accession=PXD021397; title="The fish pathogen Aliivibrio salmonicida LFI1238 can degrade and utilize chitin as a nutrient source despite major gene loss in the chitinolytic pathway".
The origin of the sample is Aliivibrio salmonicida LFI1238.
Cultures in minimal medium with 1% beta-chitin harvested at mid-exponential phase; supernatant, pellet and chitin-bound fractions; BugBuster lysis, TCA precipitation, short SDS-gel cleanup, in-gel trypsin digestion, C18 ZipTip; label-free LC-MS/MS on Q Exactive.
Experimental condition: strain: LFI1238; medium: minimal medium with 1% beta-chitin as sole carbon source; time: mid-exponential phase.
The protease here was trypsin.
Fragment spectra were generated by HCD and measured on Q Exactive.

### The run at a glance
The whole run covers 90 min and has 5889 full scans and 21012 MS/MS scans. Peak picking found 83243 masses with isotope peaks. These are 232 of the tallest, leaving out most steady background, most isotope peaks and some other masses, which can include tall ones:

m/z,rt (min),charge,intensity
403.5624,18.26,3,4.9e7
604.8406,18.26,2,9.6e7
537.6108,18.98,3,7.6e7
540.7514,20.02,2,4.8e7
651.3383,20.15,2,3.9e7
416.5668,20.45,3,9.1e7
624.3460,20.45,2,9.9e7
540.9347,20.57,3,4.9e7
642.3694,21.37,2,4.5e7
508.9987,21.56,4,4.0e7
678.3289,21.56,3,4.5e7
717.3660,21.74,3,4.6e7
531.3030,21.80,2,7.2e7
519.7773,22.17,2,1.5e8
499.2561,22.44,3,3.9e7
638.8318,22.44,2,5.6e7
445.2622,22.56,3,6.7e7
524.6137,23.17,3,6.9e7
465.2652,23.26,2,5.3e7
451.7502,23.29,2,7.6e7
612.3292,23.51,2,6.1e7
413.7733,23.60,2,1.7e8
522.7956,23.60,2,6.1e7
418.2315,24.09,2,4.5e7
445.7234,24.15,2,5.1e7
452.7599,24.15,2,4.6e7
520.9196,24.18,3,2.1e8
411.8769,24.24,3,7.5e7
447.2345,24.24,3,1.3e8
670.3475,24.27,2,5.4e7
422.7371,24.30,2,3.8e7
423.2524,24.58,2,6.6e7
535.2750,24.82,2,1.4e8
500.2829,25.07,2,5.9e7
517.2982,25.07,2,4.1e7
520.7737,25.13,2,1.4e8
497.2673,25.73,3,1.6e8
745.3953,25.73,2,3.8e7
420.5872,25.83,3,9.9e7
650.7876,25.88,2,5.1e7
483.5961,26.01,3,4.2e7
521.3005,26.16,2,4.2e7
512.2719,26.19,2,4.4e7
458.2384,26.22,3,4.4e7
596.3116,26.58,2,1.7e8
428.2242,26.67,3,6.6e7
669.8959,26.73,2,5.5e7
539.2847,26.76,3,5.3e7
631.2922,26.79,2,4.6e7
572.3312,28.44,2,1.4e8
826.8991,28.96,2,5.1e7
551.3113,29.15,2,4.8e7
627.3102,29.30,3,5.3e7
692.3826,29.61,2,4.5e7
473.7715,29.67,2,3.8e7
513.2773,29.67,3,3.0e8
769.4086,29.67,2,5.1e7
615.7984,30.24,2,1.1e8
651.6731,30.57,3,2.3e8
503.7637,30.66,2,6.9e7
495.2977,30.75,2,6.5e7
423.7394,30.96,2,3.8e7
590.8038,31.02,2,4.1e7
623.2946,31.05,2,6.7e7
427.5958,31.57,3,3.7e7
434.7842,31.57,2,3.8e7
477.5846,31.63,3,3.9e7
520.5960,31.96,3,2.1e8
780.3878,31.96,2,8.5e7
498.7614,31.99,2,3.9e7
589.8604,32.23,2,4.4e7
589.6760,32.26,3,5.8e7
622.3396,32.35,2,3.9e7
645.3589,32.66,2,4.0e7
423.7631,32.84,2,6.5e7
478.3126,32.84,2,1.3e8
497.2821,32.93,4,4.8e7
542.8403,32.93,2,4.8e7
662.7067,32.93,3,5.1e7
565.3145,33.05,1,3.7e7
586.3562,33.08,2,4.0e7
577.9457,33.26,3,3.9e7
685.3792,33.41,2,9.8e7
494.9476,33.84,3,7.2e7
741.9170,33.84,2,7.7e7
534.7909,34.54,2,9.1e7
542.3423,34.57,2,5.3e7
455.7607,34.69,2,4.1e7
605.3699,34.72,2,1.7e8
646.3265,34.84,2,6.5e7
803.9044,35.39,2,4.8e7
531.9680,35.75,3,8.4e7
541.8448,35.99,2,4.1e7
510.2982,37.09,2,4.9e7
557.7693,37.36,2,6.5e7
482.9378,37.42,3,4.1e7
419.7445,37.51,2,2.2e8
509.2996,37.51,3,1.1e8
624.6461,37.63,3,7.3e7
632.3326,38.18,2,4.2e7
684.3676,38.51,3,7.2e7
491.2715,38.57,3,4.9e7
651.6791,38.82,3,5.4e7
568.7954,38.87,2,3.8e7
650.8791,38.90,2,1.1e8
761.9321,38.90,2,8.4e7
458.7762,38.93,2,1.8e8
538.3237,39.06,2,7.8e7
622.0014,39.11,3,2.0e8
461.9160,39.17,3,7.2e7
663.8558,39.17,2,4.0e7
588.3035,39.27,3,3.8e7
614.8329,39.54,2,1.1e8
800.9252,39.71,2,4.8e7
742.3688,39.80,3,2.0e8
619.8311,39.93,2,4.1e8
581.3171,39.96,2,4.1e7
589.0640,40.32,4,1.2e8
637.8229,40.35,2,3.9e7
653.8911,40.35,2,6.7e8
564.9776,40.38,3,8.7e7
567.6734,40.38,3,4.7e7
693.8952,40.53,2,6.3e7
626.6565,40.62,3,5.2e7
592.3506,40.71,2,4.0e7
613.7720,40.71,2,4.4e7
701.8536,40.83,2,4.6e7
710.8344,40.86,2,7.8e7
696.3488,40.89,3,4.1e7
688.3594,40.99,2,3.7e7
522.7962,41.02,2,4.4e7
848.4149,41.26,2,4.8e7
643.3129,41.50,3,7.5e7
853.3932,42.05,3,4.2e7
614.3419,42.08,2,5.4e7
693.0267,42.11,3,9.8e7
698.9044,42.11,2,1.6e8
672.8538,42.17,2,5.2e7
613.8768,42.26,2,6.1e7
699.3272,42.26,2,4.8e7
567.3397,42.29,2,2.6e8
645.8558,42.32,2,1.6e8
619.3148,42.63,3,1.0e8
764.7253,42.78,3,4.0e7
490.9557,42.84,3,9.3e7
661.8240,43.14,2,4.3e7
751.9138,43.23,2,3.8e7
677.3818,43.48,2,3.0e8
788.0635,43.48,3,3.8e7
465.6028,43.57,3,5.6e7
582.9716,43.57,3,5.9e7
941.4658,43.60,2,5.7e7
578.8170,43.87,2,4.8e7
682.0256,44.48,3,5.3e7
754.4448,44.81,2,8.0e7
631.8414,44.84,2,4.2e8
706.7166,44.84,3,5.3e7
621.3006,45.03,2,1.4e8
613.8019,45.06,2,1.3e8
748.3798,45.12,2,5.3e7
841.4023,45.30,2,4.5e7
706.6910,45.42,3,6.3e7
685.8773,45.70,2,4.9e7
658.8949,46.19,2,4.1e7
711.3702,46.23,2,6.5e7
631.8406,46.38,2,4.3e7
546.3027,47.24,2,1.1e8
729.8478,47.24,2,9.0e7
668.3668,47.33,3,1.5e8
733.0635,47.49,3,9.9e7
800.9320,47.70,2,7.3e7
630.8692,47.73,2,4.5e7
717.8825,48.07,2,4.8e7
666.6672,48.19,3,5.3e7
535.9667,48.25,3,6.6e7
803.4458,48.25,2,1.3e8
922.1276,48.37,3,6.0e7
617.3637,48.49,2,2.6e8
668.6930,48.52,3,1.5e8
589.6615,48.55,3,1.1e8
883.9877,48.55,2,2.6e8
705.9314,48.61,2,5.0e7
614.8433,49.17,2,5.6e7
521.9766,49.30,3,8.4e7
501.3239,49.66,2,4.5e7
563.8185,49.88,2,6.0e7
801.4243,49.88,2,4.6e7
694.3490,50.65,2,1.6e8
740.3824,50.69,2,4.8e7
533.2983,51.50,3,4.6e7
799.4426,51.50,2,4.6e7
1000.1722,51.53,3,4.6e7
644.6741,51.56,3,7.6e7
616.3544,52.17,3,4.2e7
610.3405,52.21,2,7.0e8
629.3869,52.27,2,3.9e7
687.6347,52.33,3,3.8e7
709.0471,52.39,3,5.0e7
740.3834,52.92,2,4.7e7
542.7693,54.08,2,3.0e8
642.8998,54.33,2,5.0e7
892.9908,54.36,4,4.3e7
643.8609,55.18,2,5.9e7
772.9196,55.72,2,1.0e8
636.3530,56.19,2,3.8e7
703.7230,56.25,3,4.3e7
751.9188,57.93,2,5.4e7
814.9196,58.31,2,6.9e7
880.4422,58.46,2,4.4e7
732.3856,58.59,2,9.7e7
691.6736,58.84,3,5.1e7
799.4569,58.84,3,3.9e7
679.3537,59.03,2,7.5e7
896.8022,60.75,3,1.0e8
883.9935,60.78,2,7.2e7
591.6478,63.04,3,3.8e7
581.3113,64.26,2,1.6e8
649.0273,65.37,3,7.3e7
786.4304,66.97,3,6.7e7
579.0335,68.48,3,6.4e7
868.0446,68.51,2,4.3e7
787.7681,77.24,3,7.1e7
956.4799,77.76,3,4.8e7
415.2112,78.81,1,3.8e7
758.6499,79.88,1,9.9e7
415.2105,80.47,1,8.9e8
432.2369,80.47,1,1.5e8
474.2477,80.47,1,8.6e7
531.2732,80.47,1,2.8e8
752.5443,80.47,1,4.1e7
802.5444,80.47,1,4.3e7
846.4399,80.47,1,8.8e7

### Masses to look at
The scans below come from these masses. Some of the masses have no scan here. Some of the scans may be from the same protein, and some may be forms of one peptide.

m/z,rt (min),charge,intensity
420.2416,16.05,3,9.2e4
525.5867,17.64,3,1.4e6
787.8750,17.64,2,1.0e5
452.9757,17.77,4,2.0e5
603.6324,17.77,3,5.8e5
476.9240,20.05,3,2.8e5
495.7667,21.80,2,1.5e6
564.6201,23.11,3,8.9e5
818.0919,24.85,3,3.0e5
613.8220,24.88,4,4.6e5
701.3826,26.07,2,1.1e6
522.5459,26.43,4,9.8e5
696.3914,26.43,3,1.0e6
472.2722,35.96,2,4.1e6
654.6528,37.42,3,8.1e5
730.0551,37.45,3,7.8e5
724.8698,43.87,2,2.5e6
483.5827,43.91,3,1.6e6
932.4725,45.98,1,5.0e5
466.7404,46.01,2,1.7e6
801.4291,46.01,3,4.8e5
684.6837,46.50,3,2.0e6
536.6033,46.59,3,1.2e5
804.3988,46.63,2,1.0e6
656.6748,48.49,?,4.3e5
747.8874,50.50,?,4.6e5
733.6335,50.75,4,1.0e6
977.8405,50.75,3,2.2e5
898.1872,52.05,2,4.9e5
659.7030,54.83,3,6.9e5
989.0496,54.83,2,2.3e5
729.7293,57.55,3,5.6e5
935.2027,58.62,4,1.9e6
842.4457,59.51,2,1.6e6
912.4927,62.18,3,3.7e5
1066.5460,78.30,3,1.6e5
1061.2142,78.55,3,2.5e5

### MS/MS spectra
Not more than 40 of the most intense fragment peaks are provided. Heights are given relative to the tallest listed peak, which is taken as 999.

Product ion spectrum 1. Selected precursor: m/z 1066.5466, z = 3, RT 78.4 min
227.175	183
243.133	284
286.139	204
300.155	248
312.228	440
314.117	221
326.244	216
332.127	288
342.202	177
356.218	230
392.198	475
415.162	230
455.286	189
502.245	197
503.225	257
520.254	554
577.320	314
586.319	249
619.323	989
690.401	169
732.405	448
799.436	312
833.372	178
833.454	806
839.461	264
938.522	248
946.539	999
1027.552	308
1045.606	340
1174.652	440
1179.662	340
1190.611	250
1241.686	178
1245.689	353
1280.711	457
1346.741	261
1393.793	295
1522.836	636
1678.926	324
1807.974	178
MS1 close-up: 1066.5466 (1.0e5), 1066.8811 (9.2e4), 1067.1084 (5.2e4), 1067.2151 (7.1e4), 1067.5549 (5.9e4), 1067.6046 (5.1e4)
Peak labels:
- y3 +NMK, 392.20
- y4 +Q, 520.25
- y5 +V, 619.32
- y6 +I, 732.41
- y7 +T, 833.45
- y8 +I, 946.54
- y9 +V, 1045.61
- y10 +E, 1174.65
- y11 +A, 1245.69
- y12 +T, 1346.74
- b3 +VVL, 312.23
- b7, 799.44
- b9 +LD, 1027.55
- b10 +Y, 1190.61
- y4-H2O, 502.25
- y4-NH3, 503.23
- int. LL, 227.18
- int. LE, 243.13
- int. AEV, 300.16
- int. PSM[Oxidation]-H2O, 314.12
- int. VLL, 326.24
- int. PSM[Oxidation], 332.13
- int. EVI, 342.20
- int. LLE, 356.22
- int. VLLE, 455.29
Suggested sequence: VVLLENMLDYIDPSM[Oxidation]TTAEVITIVQNMK as its M+1 isotope
Est. probability: 0.99

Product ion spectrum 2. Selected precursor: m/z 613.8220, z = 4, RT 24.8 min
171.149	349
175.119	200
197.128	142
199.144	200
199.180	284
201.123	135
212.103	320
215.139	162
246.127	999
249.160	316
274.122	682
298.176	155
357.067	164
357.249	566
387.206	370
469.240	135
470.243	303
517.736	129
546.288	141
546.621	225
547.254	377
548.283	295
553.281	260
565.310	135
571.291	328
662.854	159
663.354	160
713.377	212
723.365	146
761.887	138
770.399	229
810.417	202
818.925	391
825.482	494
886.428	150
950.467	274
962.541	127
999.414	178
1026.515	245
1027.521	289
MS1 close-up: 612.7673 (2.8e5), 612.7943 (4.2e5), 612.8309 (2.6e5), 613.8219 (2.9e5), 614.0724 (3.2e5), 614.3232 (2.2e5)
Peak labels:
- y3 +PLK, 357.25
- y7, 825.48
- y8 +H, 962.54
- y11++ +AQY, 662.85
- y12++ +T, 713.38
- y13++ +N, 770.40
- y14++ +P, 818.93
- y14+++, 546.29
- b2 +C[Carbamidomethyl]I, 274.12
- b3 +L, 387.21
- b9, 1027.52
- y13-NH3++, 761.89
- y14-NH3++, 810.42
- b4-H2O, 470.24
- b5-H2O, 571.29
- a2, 246.13
- int. LT-H2O, 197.13
- int. NP, 212.10
- int. LT, 215.14
- int. PNKE, 469.24
- y14+++ isotope, 546.62
- y11++ isotope, 663.35
Suggested sequence: C[Carbamidomethyl]ILTTINPNTAQYHPNKEPLK
Est. probability: 0.90

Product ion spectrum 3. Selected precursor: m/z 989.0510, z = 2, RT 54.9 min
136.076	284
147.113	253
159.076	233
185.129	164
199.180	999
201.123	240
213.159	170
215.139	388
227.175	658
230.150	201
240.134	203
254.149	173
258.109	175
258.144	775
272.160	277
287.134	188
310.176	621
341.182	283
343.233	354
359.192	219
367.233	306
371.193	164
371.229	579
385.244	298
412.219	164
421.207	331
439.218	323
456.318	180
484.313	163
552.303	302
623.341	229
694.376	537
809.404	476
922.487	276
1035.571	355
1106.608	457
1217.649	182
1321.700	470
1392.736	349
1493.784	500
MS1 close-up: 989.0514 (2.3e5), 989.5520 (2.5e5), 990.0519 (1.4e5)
Peak labels:
- y1 +K, 147.11
- y2 +Y, 310.18
- y3 +E, 439.22
- y4 +I, 552.30
- y5 +A, 623.34
- y6 +A, 694.38
- y7 +D, 809.40
- y8 +I, 922.49
- y9 +L, 1035.57
- y10 +A, 1106.61
- y12 +SQ, 1321.70
- y13 +A, 1392.74
- y14 +T, 1493.78
- b2 +II, 227.18
- b4 +TG, 385.24
- b5 +V, 484.31
- y3-H2O, 421.21
- y11-NH3, 1217.65
- b4-H2O, 367.23
- a2, 199.18
- a5, 456.32
- int. TG, 159.08
- int. AL, 185.13
- int. VT, 201.12
- int. IT, 215.14
- int. TGV-H2O, 240.13
- int. ITG-H2O, 254.15
- int. DAA, 258.11
- int. TGV, 258.14
- int. ITG, 272.16
- int. ASQ, 287.13
- int. TGVT, 359.19
- int. IDAA, 371.19
- int. ITGV, 371.23
- imm Y, 136.08
Suggested sequence: IITGVTASQALIDAAIEYK
Est. probability: 0.99

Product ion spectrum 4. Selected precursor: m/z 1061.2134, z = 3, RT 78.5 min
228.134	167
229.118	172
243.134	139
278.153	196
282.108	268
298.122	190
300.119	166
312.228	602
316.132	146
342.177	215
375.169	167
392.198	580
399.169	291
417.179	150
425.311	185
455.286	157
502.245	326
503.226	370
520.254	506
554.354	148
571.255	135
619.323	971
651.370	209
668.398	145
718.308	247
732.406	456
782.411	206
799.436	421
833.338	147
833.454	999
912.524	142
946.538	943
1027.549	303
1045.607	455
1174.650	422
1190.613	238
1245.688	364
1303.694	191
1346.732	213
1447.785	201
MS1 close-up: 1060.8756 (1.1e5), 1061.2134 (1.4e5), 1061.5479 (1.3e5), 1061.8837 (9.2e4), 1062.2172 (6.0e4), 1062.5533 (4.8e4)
Peak labels:
- y2 +MK, 278.15
- y3 +N, 392.20
- y4 +Q, 520.25
- y5 +V, 619.32
- y6 +I, 732.41
- y7 +T, 833.45
- y8 +I, 946.54
- y9 +V, 1045.61
- y10 +E, 1174.65
- y11 +A, 1245.69
- y12 +T, 1346.73
- y13 +T, 1447.79
- b3 +VVL, 312.23
- b4 +L, 425.31
- b5 +E, 554.35
- b6 +N, 668.40
- b7 +M, 799.44
- b8 +L, 912.52
- b9 +D, 1027.55
- b10 +Y, 1190.61
- b11 +I, 1303.69
- y3-NH3, 375.17
- y4-H2O, 502.25
- y4-NH3, 503.23
- b6-NH3, 651.37
- b7-NH3, 782.41
- int. VQ, 228.13
- int. LD, 229.12
- int. LE, 243.13
- int. DPS-H2O, 282.11
- int. PSM-H2O, 298.12
- int. DPS, 300.12
- int. PSM, 316.13
- int. VQN, 342.18
- int. PSMT, 417.18
- int. VLLE, 455.29
Suggested sequence: VVLLENMLDYIDPSMTTAEVITIVQNMK as its M+1 isotope
Est. probability: 0.99

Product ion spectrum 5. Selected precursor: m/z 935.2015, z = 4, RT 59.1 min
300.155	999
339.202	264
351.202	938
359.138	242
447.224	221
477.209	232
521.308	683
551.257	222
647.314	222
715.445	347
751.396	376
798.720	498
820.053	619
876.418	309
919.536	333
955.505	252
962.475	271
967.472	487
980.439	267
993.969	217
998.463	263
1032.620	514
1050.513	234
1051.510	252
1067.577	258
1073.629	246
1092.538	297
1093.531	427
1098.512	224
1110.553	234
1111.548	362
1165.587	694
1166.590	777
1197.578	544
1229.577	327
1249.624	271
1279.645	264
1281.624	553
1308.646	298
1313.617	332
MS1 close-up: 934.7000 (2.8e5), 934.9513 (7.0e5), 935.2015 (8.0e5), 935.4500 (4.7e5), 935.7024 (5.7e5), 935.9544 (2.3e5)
Peak labels: no ion series assigned
Suggested sequence: not identified

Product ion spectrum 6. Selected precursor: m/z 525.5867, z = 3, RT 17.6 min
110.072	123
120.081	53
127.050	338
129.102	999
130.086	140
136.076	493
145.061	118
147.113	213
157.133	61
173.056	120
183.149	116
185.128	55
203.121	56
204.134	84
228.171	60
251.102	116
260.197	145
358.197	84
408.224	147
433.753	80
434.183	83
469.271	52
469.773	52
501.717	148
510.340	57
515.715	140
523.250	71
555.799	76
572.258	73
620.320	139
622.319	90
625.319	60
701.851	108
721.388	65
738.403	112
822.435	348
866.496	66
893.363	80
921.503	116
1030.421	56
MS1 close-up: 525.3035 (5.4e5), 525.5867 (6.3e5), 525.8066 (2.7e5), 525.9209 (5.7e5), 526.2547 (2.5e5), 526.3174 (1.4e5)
Peak labels:
- y1 +K, 147.11
- y2 +I, 260.20
- y4 +HI, 510.34
- y9++, 555.80
- y10++ +E, 620.32
- y11++ +Y, 701.85
- b2 +GD, 173.06
- y1-H2O, 129.10
- y1-NH3, 130.09
- y7-NH3, 822.44
- a2, 145.06
- imm H, 110.07
- imm Y, 136.08
Suggested sequence: GDYEDRVDDHIIK
Est. probability: 0.99

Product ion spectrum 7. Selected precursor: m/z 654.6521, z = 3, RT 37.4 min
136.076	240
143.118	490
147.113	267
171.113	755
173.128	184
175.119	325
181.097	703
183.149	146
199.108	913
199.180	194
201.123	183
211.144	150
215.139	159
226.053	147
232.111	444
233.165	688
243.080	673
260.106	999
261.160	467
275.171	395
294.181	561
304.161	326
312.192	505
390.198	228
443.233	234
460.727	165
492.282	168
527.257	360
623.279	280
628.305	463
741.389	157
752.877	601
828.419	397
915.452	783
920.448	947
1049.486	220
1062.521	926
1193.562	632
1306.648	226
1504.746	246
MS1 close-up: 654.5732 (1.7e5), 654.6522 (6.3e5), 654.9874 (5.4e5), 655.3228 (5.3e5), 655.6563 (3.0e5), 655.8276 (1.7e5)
Peak labels:
- y1 +K, 147.11
- y3 +GA, 275.17
- y4 +D, 390.20
- y5 +H, 527.26
- y6 +T, 628.31
- y7 +L, 741.39
- y8 +S, 828.42
- y9 +S, 915.45
- y10 +F, 1062.52
- y11 +M, 1193.56
- y12 +L, 1306.65
- y14 +PT, 1504.75
- y14++, 752.88
- b2 +VC[Carbamidomethyl], 260.11
- y2-NH3, 201.12
- a2, 232.11
- int. PT-CO, 171.11
- int. PT-H2O, 181.10
- int. PT, 199.11
- int. TL, 215.14
- int. PTL-H2O, 294.18
- int. PTL, 312.19
- int. PTLM, 443.23
Suggested sequence: VC[Carbamidomethyl]PTPTLMFSSLTHDGAK
Est. probability: 0.99

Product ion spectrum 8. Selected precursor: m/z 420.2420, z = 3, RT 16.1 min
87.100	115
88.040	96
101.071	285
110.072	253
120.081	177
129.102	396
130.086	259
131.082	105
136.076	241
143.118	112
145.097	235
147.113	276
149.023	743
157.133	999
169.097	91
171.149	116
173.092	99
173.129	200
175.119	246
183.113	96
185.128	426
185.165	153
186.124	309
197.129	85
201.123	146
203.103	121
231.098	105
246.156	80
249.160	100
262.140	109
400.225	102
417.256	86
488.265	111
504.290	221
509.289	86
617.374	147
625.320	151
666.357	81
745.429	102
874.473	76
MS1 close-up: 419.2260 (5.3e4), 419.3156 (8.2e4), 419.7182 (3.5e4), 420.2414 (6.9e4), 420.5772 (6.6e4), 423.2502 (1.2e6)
Peak labels: no ion series assigned
Suggested sequence: unidentified

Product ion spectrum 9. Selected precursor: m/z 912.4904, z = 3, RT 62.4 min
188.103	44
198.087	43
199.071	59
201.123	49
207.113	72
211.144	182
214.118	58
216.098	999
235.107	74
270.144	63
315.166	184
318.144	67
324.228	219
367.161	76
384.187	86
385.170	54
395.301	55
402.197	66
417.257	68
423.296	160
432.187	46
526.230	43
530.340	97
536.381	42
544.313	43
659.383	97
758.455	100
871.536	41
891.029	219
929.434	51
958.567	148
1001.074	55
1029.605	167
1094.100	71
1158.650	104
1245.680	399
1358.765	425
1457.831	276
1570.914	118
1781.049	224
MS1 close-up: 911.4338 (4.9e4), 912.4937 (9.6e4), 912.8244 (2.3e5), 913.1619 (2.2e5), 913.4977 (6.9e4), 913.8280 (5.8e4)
Peak labels:
- y3 +NKR, 417.26
- y4 +L, 530.34
- y5 +E, 659.38
- y6 +V, 758.46
- y7 +L, 871.54
- y8 +S, 958.57
- y9 +A, 1029.61
- y10 +E, 1158.65
- y11 +S, 1245.68
- y12 +I, 1358.77
- y13 +V, 1457.83
- y14 +L, 1570.91
- y16 +PL, 1781.05
- y16++, 891.03
- y18++ +GY, 1001.07
- y20++ +AD, 1094.10
- b2 +TN, 216.10
- b3 +V, 315.17
- b4 +S, 402.20
- b2-H2O, 198.09
- b2-NH3, 199.07
- b4-H2O, 384.19
- b4-NH3, 385.17
- a2, 188.10
- int. IS, 201.12
- int. SF-CO, 207.11
- int. PL, 211.14
- int. NV, 214.12
- int. SF, 235.11
- int. GYP, 318.14
- int. PLL, 324.23
- int. PLLV, 423.30
- int. PLLVI, 536.38
Suggested sequence: TNVSFADGYPLLVISEASLVELNKR
Est. probability: 0.99

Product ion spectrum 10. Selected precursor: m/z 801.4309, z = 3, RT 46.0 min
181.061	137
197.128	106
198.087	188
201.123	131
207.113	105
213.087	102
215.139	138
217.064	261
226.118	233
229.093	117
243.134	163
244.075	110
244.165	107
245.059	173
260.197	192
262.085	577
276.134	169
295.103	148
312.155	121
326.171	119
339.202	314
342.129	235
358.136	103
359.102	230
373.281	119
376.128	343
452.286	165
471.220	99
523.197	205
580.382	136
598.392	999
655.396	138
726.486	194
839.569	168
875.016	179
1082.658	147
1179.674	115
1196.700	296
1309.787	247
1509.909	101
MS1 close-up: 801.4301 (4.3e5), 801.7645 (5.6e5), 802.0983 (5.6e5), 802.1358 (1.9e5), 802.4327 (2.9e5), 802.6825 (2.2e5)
Peak labels:
- y2 +IK, 260.20
- y3 +L, 373.28
- y5 +PQ, 598.39
- y6 +K, 726.49
- y7 +L, 839.57
- y9 +NE, 1082.66
- y10 +N, 1196.70
- y11 +L, 1309.79
- y11++, 655.40
- y13 +TV, 1509.91
- b2 +M[Oxidation]N, 262.09
- b3 +N, 376.13
- b4 +F, 523.20
- y10-NH3, 1179.67
- b2-CH4SO, 198.09
- b2-H2O, 244.08
- b2-NH3, 245.06
- b3-NH3, 359.10
- int. TV, 201.12
- int. LE-CO, 215.14
- int. PQ, 226.12
- int. NN, 229.09
- int. LE, 243.13
- int. FQ, 276.13
- int. PQL, 339.20
- int. NNE, 358.14
- int. PQLI, 452.29
- int. LNNE, 471.22
Suggested sequence: M[Oxidation]NNFQLETVLNNELKPQLIK
Est. probability: 0.99

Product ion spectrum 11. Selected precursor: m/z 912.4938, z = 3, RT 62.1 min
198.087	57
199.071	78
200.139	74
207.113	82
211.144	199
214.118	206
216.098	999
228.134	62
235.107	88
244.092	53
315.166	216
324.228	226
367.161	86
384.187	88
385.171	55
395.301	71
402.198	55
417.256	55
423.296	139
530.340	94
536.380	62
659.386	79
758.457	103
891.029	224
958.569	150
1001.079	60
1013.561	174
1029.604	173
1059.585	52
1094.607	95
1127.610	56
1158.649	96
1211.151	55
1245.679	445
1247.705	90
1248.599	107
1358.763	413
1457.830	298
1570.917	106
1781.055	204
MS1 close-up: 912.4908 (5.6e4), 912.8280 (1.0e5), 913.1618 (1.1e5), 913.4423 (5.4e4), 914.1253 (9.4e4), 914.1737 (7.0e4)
The same precursor as scan 9 and at about the same time. Recurring here: scan 9's y10, y11, y12, y13, y14, y16, y16++ and y18++.
Peak labels:
- y3 +NKR, 417.26
- y4 +L, 530.34
- y5 +E, 659.39
- y6 +V, 758.46
- y8 +SL, 958.57
- y9 +A, 1029.60
- y10 +E, 1158.65
- y11 +S, 1245.68
- y12 +I, 1358.76
- y13 +V, 1457.83
- y14 +L, 1570.92
- y16 +PL, 1781.06
- y16++, 891.03
- y18++ +GY, 1001.08
- y22++, 1211.15
- b2 +TN, 216.10
- b3 +V, 315.17
- b4 +S, 402.20
- b2-H2O, 198.09
- b2-NH3, 199.07
- b4-H2O, 384.19
- b4-NH3, 385.17
- int. LN-CO, 200.14
- int. SF-CO, 207.11
- int. PL, 211.14
- int. NV, 214.12
- int. LN, 228.13
- int. SF, 235.11
- int. ADG, 244.09
- int. PLL, 324.23
- int. PLLV, 423.30
- int. PLLVI, 536.38
Suggested sequence: TNVSFADGYPLLVISEASLVELNKR
Est. probability: 0.99

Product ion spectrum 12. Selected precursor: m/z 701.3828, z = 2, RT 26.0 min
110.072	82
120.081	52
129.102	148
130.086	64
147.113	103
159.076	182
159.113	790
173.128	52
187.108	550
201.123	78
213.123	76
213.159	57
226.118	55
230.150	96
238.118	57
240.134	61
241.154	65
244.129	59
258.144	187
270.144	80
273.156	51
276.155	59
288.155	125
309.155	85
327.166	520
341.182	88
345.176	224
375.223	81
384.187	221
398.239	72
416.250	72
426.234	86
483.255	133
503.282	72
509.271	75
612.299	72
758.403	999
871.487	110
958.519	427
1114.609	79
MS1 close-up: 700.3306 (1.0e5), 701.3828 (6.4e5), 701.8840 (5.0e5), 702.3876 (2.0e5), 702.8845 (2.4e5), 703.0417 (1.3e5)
Peak labels:
- y1 +K, 147.11
- y2 +E, 276.16
- y3 +V, 375.22
- y4 +Q, 503.28
- y7 +PSA, 758.40
- y8 +L, 871.49
- y9 +S, 958.52
- y11 +GV, 1114.61
- b2 +SV, 187.11
- b3 +T, 288.16
- b4 +G, 345.18
- y1-H2O, 129.10
- y1-NH3, 130.09
- y2-H2O, 258.14
- b3-H2O, 270.14
- b4-H2O, 327.17
- b5-H2O, 426.23
- a2, 159.11
- int. TG, 159.08
- int. VT-CO, 173.13
- int. VT, 201.12
- int. GVS-H2O, 226.12
- int. GVS, 244.13
- int. PSAQ, 384.19
- int. PSAQV, 483.26
- int. PSAQVE, 612.30
Suggested sequence: SVTGVSLPSAQVEK
Est. probability: 0.99

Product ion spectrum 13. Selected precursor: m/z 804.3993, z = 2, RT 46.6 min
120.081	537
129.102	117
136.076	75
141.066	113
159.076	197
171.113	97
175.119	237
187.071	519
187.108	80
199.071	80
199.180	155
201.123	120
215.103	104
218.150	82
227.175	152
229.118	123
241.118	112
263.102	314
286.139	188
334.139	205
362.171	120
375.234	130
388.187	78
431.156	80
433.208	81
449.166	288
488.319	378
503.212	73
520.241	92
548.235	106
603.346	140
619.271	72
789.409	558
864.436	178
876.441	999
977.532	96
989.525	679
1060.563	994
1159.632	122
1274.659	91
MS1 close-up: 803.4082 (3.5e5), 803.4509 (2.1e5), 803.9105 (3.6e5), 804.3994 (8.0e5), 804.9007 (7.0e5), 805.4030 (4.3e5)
Peak labels:
- y1 +R, 175.12
- y3 +SL, 375.23
- y4 +L, 488.32
- y5 +D, 603.35
- y7 +GE, 789.41
- y8 +S, 876.44
- y9 +L, 989.53
- y10 +A, 1060.56
- y11 +V, 1159.63
- y12 +D, 1274.66
- b2 +GE, 187.07
- b3 +F, 334.14
- b4 +D, 449.17
- b5 +V, 548.24
- b6 +A, 619.27
- b4-H2O, 431.16
- a2, 159.08
- a5, 520.24
- int. VA, 171.11
- int. DV-CO, 187.11
- int. LS, 201.12
- int. DV, 215.10
- int. DL, 229.12
- int. FD, 263.10
- int. DVA, 286.14
- int. FDV, 362.17
- int. FDVA, 433.21
- imm F, 120.08
Suggested sequence: GEFDVALSGEDLSLR
Est. probability: 0.99

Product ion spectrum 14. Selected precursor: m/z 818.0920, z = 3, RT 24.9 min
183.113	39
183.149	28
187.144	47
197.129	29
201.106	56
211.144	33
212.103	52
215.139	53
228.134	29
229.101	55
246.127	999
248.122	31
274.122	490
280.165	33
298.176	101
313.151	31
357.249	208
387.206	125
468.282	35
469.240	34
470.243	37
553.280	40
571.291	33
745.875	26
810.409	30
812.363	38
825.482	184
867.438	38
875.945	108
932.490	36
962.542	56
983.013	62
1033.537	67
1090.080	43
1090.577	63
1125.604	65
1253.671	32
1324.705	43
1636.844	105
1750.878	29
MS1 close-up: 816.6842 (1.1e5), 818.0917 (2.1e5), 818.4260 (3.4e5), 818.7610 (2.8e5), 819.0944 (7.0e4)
Same neutral mass as scan 2, at another charge and at about the same time. Recurring here: scan 2's b2, b3, y3, y7 and y8.
Peak labels:
- y3 +PLK, 357.25
- y7, 825.48
- y8 +H, 962.54
- y9 +Y, 1125.60
- y10 +Q, 1253.67
- y11 +A, 1324.71
- y14 +PNT, 1636.84
- y15 +N, 1750.88
- y15++, 875.95
- y16++ +I, 932.49
- y17++ +T, 983.01
- y18++ +T, 1033.54
- y19++ +L, 1090.08
- b2 +C[Carbamidomethyl]I, 274.12
- b3 +L, 387.21
- y4-H2O, 468.28
- y14-NH3++, 810.41
- y15-NH3++, 867.44
- b4-H2O, 470.24
- b5-H2O, 571.29
- a2, 246.13
- int. PL-CO, 183.15
- int. LT-CO, 187.14
- int. LT-H2O, 197.13
- int. PL, 211.14
- int. NP, 212.10
- int. LT, 215.14
- int. IN, 228.13
- int. PNT, 313.15
- int. PNKE, 469.24
- y19++ isotope, 1090.58
Suggested sequence: C[Carbamidomethyl]ILTTINPNTAQYHPNKEPLK
Est. probability: 0.99

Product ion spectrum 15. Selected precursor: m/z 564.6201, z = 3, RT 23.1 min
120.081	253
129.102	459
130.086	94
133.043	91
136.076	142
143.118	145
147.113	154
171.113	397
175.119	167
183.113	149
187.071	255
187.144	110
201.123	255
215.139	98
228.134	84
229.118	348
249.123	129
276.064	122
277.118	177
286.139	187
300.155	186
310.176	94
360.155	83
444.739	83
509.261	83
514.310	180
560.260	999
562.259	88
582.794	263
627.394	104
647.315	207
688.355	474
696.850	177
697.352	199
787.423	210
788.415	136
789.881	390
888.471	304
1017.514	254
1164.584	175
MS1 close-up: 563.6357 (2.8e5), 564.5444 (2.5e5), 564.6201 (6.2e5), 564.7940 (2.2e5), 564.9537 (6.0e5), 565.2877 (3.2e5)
Peak labels:
- y1 +R, 175.12
- y4 +PC[Carbamidomethyl]Q, 560.26
- y5 +K, 688.36
- y6 +V, 787.42
- y7 +T, 888.47
- y7++, 444.74
- y8 +E, 1017.51
- y8++, 509.26
- y9 +F, 1164.58
- y9++, 582.79
- y10++ +E, 647.32
- y11++ +V, 696.85
- y13++ +GE, 789.88
- b2 +IG, 171.11
- b3 +E, 300.16
- a2, 143.12
- int. TV-H2O, 183.11
- int. GE, 187.07
- int. TV, 201.12
- int. EV, 229.12
- int. EF-CO, 249.12
- int. EF, 277.12
- int. GEV, 286.14
- imm F, 120.08
- imm C(cam), 133.04
- y11++ isotope, 697.35
Suggested sequence: IGEVEFETVKPC[Carbamidomethyl]QR
Est. probability: 0.99

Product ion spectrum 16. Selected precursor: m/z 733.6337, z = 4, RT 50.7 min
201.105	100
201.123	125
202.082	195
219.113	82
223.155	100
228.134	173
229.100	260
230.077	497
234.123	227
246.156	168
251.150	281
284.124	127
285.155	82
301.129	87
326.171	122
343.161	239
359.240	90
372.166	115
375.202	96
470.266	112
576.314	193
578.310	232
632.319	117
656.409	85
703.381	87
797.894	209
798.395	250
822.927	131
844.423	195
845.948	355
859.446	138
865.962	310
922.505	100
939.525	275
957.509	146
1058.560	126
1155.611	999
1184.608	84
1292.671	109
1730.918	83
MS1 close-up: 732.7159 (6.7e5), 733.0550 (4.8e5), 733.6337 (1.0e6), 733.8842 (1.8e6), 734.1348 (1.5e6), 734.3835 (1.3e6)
Peak labels:
- y2 +AR, 246.16
- y3 +L, 359.24
- y8, 844.42
- y9 +L, 957.51
- y10 +T, 1058.56
- y11 +P, 1155.61
- y11++, 578.31
- y12 +H, 1292.67
- y13++ +I, 703.38
- y16 +PLD, 1730.92
- y16++, 865.96
- y17++ +L, 922.51
- b2 +ND, 230.08
- b3 +I, 343.16
- a2, 202.08
- int. FA, 219.11
- int. HL-CO, 223.16
- int. IN, 228.13
- int. HL, 251.15
- int. LGN, 285.16
- int. YH, 301.13
- int. PLD, 326.17
- int. AYH, 372.17
- int. NLF, 375.20
- int. PLDIH, 576.31
Suggested sequence: NDINLFAYHLPLDIHPTLGNNAELAR
Est. probability: 0.90

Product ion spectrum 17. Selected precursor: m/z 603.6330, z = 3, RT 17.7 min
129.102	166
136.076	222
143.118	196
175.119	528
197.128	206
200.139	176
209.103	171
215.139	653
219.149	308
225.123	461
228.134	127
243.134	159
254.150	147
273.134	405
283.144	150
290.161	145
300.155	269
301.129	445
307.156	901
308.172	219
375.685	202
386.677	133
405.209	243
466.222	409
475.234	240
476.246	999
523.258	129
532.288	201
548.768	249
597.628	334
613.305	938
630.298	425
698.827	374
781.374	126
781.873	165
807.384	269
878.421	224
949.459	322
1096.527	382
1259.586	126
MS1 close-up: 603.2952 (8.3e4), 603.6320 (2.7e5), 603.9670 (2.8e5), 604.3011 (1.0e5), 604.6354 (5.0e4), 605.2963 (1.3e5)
Peak labels:
- y1 +R, 175.12
- y3 +TE, 405.21
- y4 +A, 476.25
- y5 +H, 613.31
- y5++, 307.16
- y6++ +H, 375.69
- y7 +G, 807.38
- y8 +A, 878.42
- y9 +A, 949.46
- y9++, 475.23
- y10 +F, 1096.53
- y10++, 548.77
- y11 +Y, 1259.59
- y11++, 630.30
- y12++ +H, 698.83
- b2 +EL, 243.13
- b3 +G, 300.16
- b2-H2O, 225.12
- b5-H2O, 532.29
- a2, 215.14
- precursor-H2O+++, 597.63
- int. HA, 209.10
- int. HY-CO, 273.13
- int. HY, 301.13
- int. GIH, 308.17
- imm Y, 136.08
Suggested sequence: ELGIHYFAAGHHATER
Est. probability: 0.99

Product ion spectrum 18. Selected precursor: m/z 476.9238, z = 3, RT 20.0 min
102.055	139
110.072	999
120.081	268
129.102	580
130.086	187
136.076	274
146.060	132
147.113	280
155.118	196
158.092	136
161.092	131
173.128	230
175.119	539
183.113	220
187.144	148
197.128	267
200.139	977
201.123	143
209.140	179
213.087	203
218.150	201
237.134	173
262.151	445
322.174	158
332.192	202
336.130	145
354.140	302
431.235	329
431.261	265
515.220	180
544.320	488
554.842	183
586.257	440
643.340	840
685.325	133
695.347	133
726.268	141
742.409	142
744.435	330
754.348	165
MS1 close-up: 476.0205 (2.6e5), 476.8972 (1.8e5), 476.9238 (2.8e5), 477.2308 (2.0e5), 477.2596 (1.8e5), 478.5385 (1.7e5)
Peak labels:
- y1 +R, 175.12
- y3 +QQ, 431.24
- y4 +L, 544.32
- y6 +SL, 744.44
- b4, 515.22
- b5 +A, 586.26
- b6 +V, 685.33
- y1-NH3, 158.09
- b7-H2O, 754.35
- imm E, 102.06
Suggested sequence: NRDEAVSLLQQR
Est. probability: 0.99

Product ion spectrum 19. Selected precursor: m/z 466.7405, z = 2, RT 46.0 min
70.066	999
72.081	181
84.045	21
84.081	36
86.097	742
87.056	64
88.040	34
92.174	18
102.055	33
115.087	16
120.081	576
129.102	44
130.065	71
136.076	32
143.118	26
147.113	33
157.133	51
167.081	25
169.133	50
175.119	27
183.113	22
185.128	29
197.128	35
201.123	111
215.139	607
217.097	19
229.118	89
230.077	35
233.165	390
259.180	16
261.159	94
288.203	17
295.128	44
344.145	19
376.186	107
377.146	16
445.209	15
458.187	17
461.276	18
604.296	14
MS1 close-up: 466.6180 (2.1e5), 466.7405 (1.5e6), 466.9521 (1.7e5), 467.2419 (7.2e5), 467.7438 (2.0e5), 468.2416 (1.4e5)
Peak labels:
- y2 +PV, 215.14
- b2 +FI, 261.16
- b3 +D, 376.19
- b5 +ID, 604.30
- y2-H2O, 197.13
- a2, 233.17
- int. ID-CO, 201.12
- int. ID, 229.12
- int. DN, 230.08
- int. DID, 344.15
- int. DIDN, 458.19
- imm P, 70.07
- imm V, 72.08
- imm L/I, 86.10
- imm N, 87.06
- imm D, 88.04
- imm F, 120.08
Suggested sequence: FIDIDNPV
Est. probability: 0.98

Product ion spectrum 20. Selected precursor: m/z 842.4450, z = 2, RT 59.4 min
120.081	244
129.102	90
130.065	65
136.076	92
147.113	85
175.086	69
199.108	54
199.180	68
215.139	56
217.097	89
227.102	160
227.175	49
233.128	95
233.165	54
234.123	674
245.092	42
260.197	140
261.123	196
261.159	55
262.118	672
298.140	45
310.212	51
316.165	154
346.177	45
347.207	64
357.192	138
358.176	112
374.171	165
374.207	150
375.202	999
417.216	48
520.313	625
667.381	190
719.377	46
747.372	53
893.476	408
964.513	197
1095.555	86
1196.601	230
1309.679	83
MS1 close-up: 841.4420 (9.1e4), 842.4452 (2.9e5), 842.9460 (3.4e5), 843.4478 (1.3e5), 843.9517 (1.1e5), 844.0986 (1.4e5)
Peak labels:
- y3 +AER, 375.20
- b10, 1196.60
- b11 +I, 1309.68
- y3-H2O, 357.19
- y3-NH3, 358.18
Suggested sequence: NERQNQNAKIIAER
Est. probability: 0.60
Also possible: other, probability 0.40

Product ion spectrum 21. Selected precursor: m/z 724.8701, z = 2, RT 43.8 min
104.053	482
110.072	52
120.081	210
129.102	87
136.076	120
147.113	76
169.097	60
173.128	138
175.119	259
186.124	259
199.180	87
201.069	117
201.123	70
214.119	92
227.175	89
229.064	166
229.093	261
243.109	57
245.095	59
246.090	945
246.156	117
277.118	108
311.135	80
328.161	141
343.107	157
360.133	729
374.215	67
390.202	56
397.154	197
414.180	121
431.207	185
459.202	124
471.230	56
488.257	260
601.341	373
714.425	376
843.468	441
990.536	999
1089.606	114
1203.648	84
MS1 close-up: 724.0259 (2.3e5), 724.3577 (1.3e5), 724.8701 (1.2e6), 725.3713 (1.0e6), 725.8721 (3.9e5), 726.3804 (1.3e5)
Peak labels:
- y1 +R, 175.12
- y2 +A, 246.16
- y3 +Q, 374.22
- y4 +N, 488.26
- y5 +I, 601.34
- y6 +I, 714.43
- y7 +E, 843.47
- y8 +F, 990.54
- y9 +V, 1089.61
- y10 +N, 1203.65
- b2 +MN, 246.09
- b3 +N, 360.13
- b4 +V, 459.20
- y4-NH3, 471.23
- b2-NH3, 229.06
- b3-NH3, 343.11
- a4, 431.21
- int. NV-CO, 186.12
- int. II-CO, 199.18
- int. NV, 214.12
- int. II, 227.18
- int. NN, 229.09
- int. NQ, 243.11
- int. FE, 277.12
- int. NNV, 328.16
- int. FEI, 390.20
- imm M, 104.05
- imm F, 120.08
Suggested sequence: MNNVFEIINQAR
Est. probability: 0.99

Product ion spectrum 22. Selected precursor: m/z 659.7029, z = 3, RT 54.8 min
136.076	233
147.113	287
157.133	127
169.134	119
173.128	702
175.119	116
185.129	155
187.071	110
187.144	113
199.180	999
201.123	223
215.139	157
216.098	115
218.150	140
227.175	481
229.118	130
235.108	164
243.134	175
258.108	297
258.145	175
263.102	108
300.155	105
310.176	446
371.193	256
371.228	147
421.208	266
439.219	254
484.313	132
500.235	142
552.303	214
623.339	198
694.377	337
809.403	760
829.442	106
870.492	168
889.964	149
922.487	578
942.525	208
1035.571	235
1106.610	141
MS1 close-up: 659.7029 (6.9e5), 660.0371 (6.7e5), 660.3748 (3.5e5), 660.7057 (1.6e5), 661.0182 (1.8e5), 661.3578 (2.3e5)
Same neutral mass as scan 3, at another charge and at about the same time. Shared peaks include scan 3's y3, y4, y5, y6, y7, y8, y9 and y10.
Peak labels:
- y1 +K, 147.11
- y2 +Y, 310.18
- y3 +E, 439.22
- y4 +I, 552.30
- y5 +A, 623.34
- y6 +A, 694.38
- y7 +D, 809.40
- y8 +I, 922.49
- y9 +L, 1035.57
- y10 +A, 1106.61
- b2 +II, 227.18
- b5 +TGV, 484.31
- b10, 942.53
- y3-H2O, 421.21
- a2, 199.18
- int. AL-CO, 157.13
- int. VT-CO, 173.13
- int. AL, 185.13
- int. DA, 187.07
- int. IT-CO, 187.14
- int. VT, 201.12
- int. IT, 215.14
- int. SQ, 216.10
- int. ID, 229.12
- int. IE, 243.13
- int. DAA, 258.11
- int. TGV, 258.15
- int. IDA, 300.16
- int. IDAA, 371.19
- int. ITGV, 371.23
- imm Y, 136.08
Suggested sequence: IITGVTASQALIDAAIEYK
Est. probability: 0.99

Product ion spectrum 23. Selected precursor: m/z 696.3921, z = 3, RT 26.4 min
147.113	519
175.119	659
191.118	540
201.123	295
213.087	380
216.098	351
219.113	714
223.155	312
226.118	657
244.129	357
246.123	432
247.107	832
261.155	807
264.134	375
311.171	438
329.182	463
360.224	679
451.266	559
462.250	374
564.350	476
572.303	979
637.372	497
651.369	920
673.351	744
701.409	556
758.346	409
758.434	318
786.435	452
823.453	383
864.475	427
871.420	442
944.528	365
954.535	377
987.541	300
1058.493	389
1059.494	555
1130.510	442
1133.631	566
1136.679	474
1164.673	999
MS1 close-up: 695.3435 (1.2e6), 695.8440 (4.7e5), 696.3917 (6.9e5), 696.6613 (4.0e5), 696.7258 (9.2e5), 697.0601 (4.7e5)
Peak labels:
- y1 +K, 147.11
- y2 +N, 261.16
- y3 +V, 360.22
- y5 +PD, 572.30
- y6 +T, 673.35
- y7 +I, 786.44
- y8++ +H, 462.25
- y10 +PL, 1133.63
- y14++, 823.45
- y17++ +SQI, 987.54
- b2 +IS, 201.12
- b3 +Q, 329.18
- b8, 954.54
- b10 +PL, 1164.67
- b11++ +H, 651.37
- b13++ +IT, 758.43
- b15++ +PD, 864.48
- y2-NH3, 244.13
- b3-H2O, 311.17
- a10, 1136.68
- int. PD, 213.09
- int. SQ, 216.10
Suggested sequence: ISQILNREPLHITPDVNK
Est. probability: 0.99
Likely co-fragmented peptide: QYQSFENDMDKHIYLR/3 at m/z 696.33, with y1 175.12, y3 451.27, y4 564.35, y5 701.41, y7 944.53

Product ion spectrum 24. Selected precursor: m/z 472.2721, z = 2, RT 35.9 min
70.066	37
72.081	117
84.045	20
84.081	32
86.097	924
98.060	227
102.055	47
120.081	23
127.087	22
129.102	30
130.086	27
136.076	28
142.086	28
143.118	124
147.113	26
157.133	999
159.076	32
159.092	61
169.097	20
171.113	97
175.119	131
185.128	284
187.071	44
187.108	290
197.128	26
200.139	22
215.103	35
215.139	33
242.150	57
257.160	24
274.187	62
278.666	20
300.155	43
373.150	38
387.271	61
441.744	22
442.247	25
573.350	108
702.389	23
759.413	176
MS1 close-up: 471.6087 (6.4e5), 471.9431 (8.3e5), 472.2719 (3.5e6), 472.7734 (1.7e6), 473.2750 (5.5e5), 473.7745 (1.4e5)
Peak labels:
- y1 +R, 175.12
- y2 +V, 274.19
- y3 +L, 387.27
- y4 +W, 573.35
- y5 +E, 702.39
- y6 +G, 759.41
- b2 +AL, 185.13
- b3 +G, 242.15
- y2-NH3, 257.16
- y4-NH3++, 278.67
- a2, 157.13
- int. LG-CO, 143.12
- int. GE-CO, 159.08
- int. LG, 171.11
- int. GE, 187.07
- int. LGE, 300.16
- int. GEW, 373.15
- imm V, 72.08
- imm E-H2O, 84.05
- imm L/I, 86.10
- imm E, 102.06
- imm W, 159.09
Suggested sequence: ALGEWLVR
Est. probability: 0.99

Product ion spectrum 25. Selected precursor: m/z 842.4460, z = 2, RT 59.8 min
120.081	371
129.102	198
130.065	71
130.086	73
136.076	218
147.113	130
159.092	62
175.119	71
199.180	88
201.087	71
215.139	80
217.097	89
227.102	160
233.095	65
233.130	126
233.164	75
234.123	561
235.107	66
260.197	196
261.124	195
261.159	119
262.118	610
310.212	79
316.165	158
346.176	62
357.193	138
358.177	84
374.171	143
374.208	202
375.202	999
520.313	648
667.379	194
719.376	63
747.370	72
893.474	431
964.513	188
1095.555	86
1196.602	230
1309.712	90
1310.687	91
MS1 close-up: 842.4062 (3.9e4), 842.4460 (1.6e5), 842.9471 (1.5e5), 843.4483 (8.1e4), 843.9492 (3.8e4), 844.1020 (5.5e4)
Peak labels:
- y1 +R, 175.12
- y3 +AE, 375.20
- b10, 1196.60
- b11 +I, 1309.71
- y3-H2O, 357.19
- y3-NH3, 358.18
Suggested sequence: NERQNQNAKIIAER
Est. probability: 0.60
Also possible: other, probability 0.40

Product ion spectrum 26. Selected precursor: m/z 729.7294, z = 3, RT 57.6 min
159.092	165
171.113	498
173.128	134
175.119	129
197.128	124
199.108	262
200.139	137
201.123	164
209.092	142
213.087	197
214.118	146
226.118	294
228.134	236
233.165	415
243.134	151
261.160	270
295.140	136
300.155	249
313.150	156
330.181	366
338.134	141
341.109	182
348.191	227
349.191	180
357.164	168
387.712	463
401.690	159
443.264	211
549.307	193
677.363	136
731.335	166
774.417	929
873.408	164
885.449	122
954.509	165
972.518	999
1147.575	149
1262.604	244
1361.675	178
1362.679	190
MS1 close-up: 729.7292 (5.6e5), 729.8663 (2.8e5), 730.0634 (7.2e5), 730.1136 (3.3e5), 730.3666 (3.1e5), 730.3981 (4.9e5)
Peak labels:
- y3 +AMK, 349.19
- y5 +SI, 549.31
- y6 +Q, 677.36
- y7 +P, 774.42
- y7++, 387.71
- y9 +PT, 972.52
- b2 +LF, 261.16
- b3 +S, 348.19
- y9-H2O, 954.51
- b3-H2O, 330.18
- b4-H2O, 443.26
- a2, 233.17
- int. GL, 171.11
- int. SI-CO, 173.13
- int. PT, 199.11
- int. IN-CO, 200.14
- int. SI, 201.12
- int. NV, 214.12
- int. PQ, 226.12
- int. IN, 228.13
- int. LE, 243.13
- int. PQS-H2O, 295.14
- int. EGL, 300.16
- int. PQS, 313.15
Suggested sequence: LFSIINVEGLEPTPQSIAMK
Est. probability: 0.90
Likely co-fragmented peptide: QAPDFTAAAVLGNGEIVDSFNFKEFTK/4 at m/z 729.87, with b7 731.34, b9 873.41, y9 1147.58, y10 1262.60, y11 1361.68

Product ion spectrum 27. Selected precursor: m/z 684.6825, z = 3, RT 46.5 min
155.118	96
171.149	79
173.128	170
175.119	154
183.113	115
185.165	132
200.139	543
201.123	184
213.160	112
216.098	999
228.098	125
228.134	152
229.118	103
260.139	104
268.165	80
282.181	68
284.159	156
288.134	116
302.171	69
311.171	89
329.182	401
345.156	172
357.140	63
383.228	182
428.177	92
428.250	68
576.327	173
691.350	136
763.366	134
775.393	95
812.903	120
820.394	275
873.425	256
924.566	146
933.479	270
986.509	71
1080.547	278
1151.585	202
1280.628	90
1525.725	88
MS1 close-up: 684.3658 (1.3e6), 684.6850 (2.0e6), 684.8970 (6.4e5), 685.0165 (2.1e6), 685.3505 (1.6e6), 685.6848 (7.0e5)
Peak labels:
- y1 +R, 175.12
- y4 +SWK, 576.33
- y5 +D, 691.35
- y6 +E, 820.39
- y7 +I, 933.48
- y8 +F, 1080.55
- y9 +A, 1151.59
- y10 +E, 1280.63
- y13 +SGT, 1525.73
- y13++, 763.37
- y14++ +V, 812.90
- b2 +TN, 216.10
- b3 +L, 329.18
- b4 +V, 428.25
- b3-H2O, 311.17
- int. LV-CO, 185.17
- int. NL-CO, 200.14
- int. LV, 213.16
- int. NL, 228.13
Suggested sequence: TNLVVSGTEAFIEDSWKR
Est. probability: 0.99

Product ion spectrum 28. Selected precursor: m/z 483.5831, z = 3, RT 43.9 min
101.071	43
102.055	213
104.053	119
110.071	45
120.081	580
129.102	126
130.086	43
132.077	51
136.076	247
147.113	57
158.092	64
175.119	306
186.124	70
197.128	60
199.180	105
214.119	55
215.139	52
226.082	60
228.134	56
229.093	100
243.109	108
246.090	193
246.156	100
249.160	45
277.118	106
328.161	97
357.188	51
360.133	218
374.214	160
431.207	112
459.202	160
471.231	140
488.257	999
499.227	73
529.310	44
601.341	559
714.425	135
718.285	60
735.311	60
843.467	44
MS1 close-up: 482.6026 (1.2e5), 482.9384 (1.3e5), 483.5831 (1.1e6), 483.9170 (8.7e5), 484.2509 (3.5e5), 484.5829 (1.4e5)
The same neutral mass as scan 21, at another charge and at about the same time. Shared peaks include that scan's b4, y1, y2, y3, y4, y5, y6 and y7.
Peak labels:
- y1 +R, 175.12
- y2 +A, 246.16
- y3 +Q, 374.21
- y4 +N, 488.26
- y5 +I, 601.34
- y6 +I, 714.43
- y7 +E, 843.47
- b2 +MN, 246.09
- b3 +N, 360.13
- b4 +V, 459.20
- b6 +FE, 735.31
- y1-NH3, 158.09
- y3-NH3, 357.19
- y4-NH3, 471.23
- b6-NH3, 718.29
- a4, 431.21
- int. NV-CO, 186.12
- int. NV, 214.12
- int. IN, 228.13
- int. NN, 229.09
- int. NQ, 243.11
- int. FE, 277.12
- int. NNV, 328.16
- imm Q, 101.07
- imm E, 102.06
- imm M, 104.05
- imm F, 120.08
Suggested sequence: MNNVFEIINQAR
Est. probability: 0.99

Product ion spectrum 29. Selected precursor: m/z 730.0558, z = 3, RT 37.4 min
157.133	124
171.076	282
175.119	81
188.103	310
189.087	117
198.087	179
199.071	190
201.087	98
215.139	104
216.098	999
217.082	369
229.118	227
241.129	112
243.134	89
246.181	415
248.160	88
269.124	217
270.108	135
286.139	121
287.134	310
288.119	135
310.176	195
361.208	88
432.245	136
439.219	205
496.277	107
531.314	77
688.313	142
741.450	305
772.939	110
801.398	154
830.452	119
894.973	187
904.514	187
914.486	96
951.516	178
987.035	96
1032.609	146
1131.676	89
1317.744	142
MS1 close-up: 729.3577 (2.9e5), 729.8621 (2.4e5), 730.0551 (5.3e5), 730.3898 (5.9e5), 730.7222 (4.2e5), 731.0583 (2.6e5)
Peak labels: no ion series assigned
Suggested sequence: not identified

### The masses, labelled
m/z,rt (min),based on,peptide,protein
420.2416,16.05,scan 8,unassigned,-
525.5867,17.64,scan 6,GDYEDRVDDHIIK,tmaR
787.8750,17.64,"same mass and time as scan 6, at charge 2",GDYEDRVDDHIIK,tmaR
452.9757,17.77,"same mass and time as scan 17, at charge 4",ELGIHYFAAGHHATER,GTP cyclohydrolase 1 type 2 homolog (B6EHM5)
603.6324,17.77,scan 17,ELGIHYFAAGHHATER,GTP cyclohydrolase 1 type 2 homolog (B6EHM5)
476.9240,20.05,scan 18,NRDEAVSLLQQR,cheB
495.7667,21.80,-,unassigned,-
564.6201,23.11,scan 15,IGEVEFETVKPC[Carbamidomethyl]QR,Ferredoxin (B6ER40)
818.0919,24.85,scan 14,C[Carbamidomethyl]ILTTINPNTAQYHPNKEPLK,Ferredoxin (B6ER40)
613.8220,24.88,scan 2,C[Carbamidomethyl]ILTTINPNTAQYHPNKEPLK,Ferredoxin (B6ER40)
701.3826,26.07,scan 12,SVTGVSLPSAQVEK,Ferredoxin (B6ER40)
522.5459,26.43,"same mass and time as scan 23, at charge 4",ISQILNREPLHITPDVNK,GTP cyclohydrolase 1 type 2 homolog (B6EHM5)
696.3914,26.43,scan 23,ISQILNREPLHITPDVNK,GTP cyclohydrolase 1 type 2 homolog (B6EHM5)
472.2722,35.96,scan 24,ALGEWLVR,GTP cyclohydrolase 1 type 2 homolog (B6EHM5)
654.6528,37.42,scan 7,VC[Carbamidomethyl]PTPTLMFSSLTHDGAK,cheB
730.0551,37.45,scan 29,unassigned,-
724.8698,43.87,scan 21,MNNVFEIINQAR,tmaR
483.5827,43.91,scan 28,MNNVFEIINQAR,tmaR
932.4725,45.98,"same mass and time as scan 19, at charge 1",FIDIDNPV,GTP cyclohydrolase 1 type 2 homolog (B6EHM5)
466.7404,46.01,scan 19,FIDIDNPV,GTP cyclohydrolase 1 type 2 homolog (B6EHM5)
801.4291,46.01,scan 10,M[Oxidation]NNFQLETVLNNELKPQLIK,GTP cyclohydrolase 1 type 2 homolog (B6EHM5)
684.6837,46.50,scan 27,TNLVVSGTEAFIEDSWKR,Ferredoxin (B6ER40)
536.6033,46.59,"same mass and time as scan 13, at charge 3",GEFDVALSGEDLSLR,GTP cyclohydrolase 1 type 2 homolog (B6EHM5)
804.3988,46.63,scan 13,GEFDVALSGEDLSLR,GTP cyclohydrolase 1 type 2 homolog (B6EHM5)
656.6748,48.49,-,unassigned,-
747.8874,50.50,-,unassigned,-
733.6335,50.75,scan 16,NDINLFAYHLPLDIHPTLGNNAELAR,GTP cyclohydrolase 1 type 2 homolog (B6EHM5)
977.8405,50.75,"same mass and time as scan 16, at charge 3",NDINLFAYHLPLDIHPTLGNNAELAR,GTP cyclohydrolase 1 type 2 homolog (B6EHM5)
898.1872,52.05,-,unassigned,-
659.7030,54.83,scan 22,IITGVTASQALIDAAIEYK,GTP cyclohydrolase 1 type 2 homolog (B6EHM5)
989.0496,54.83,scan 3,IITGVTASQALIDAAIEYK,GTP cyclohydrolase 1 type 2 homolog (B6EHM5)
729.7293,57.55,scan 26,LFSIINVEGLEPTPQSIAMK,GTP cyclohydrolase 1 type 2 homolog (B6EHM5)
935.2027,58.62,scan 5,unassigned,-
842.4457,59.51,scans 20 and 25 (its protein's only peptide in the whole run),NERQNQNAKIIAER (uncertain),"rmuC, if the peptide is right (rests on one peptide)"
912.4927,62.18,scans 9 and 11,TNVSFADGYPLLVISEASLVELNKR,Ferredoxin (B6ER40)
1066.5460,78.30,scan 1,VVLLENMLDYIDPSM[Oxidation]TTAEVITIVQNMK as its M+1 isotope,tmaR
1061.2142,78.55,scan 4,VVLLENMLDYIDPSMTTAEVITIVQNMK as its M+1 isotope,tmaR

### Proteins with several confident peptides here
- Scans 1, 4, 6, 21 and 28: 3 peptides of Pole-localizer protein TmaR (tmaR, B6ERM4). These scans cover residues 1-12 and 35-75 of its 102 residues.
- Scans 2, 9, 11, 12, 14, 15 and 27: 5 peptides of Ferredoxin (VSAL_II0416, B6ER40). These scans cover residues 24-37, 146-170, 182-199 and 202-236 of its 390 residues.
- Scans 3, 10, 13, 16, 17, 19, 22, 23, 24 and 26: 9 peptides of GTP cyclohydrolase 1 type 2 homolog (VSAL_I0840, B6EHM5). These scans cover residues 1-20, 38-56, 89-167, 209-224, 229-236 and 244-251 of its 251 residues.
- Scans 7 and 18: 2 peptides of Protein-glutamate methylesterase/protein-glutamine glutaminase (cheB, B6EJB6). These scans cover residues 73-90 and 114-125 of its 380 residues.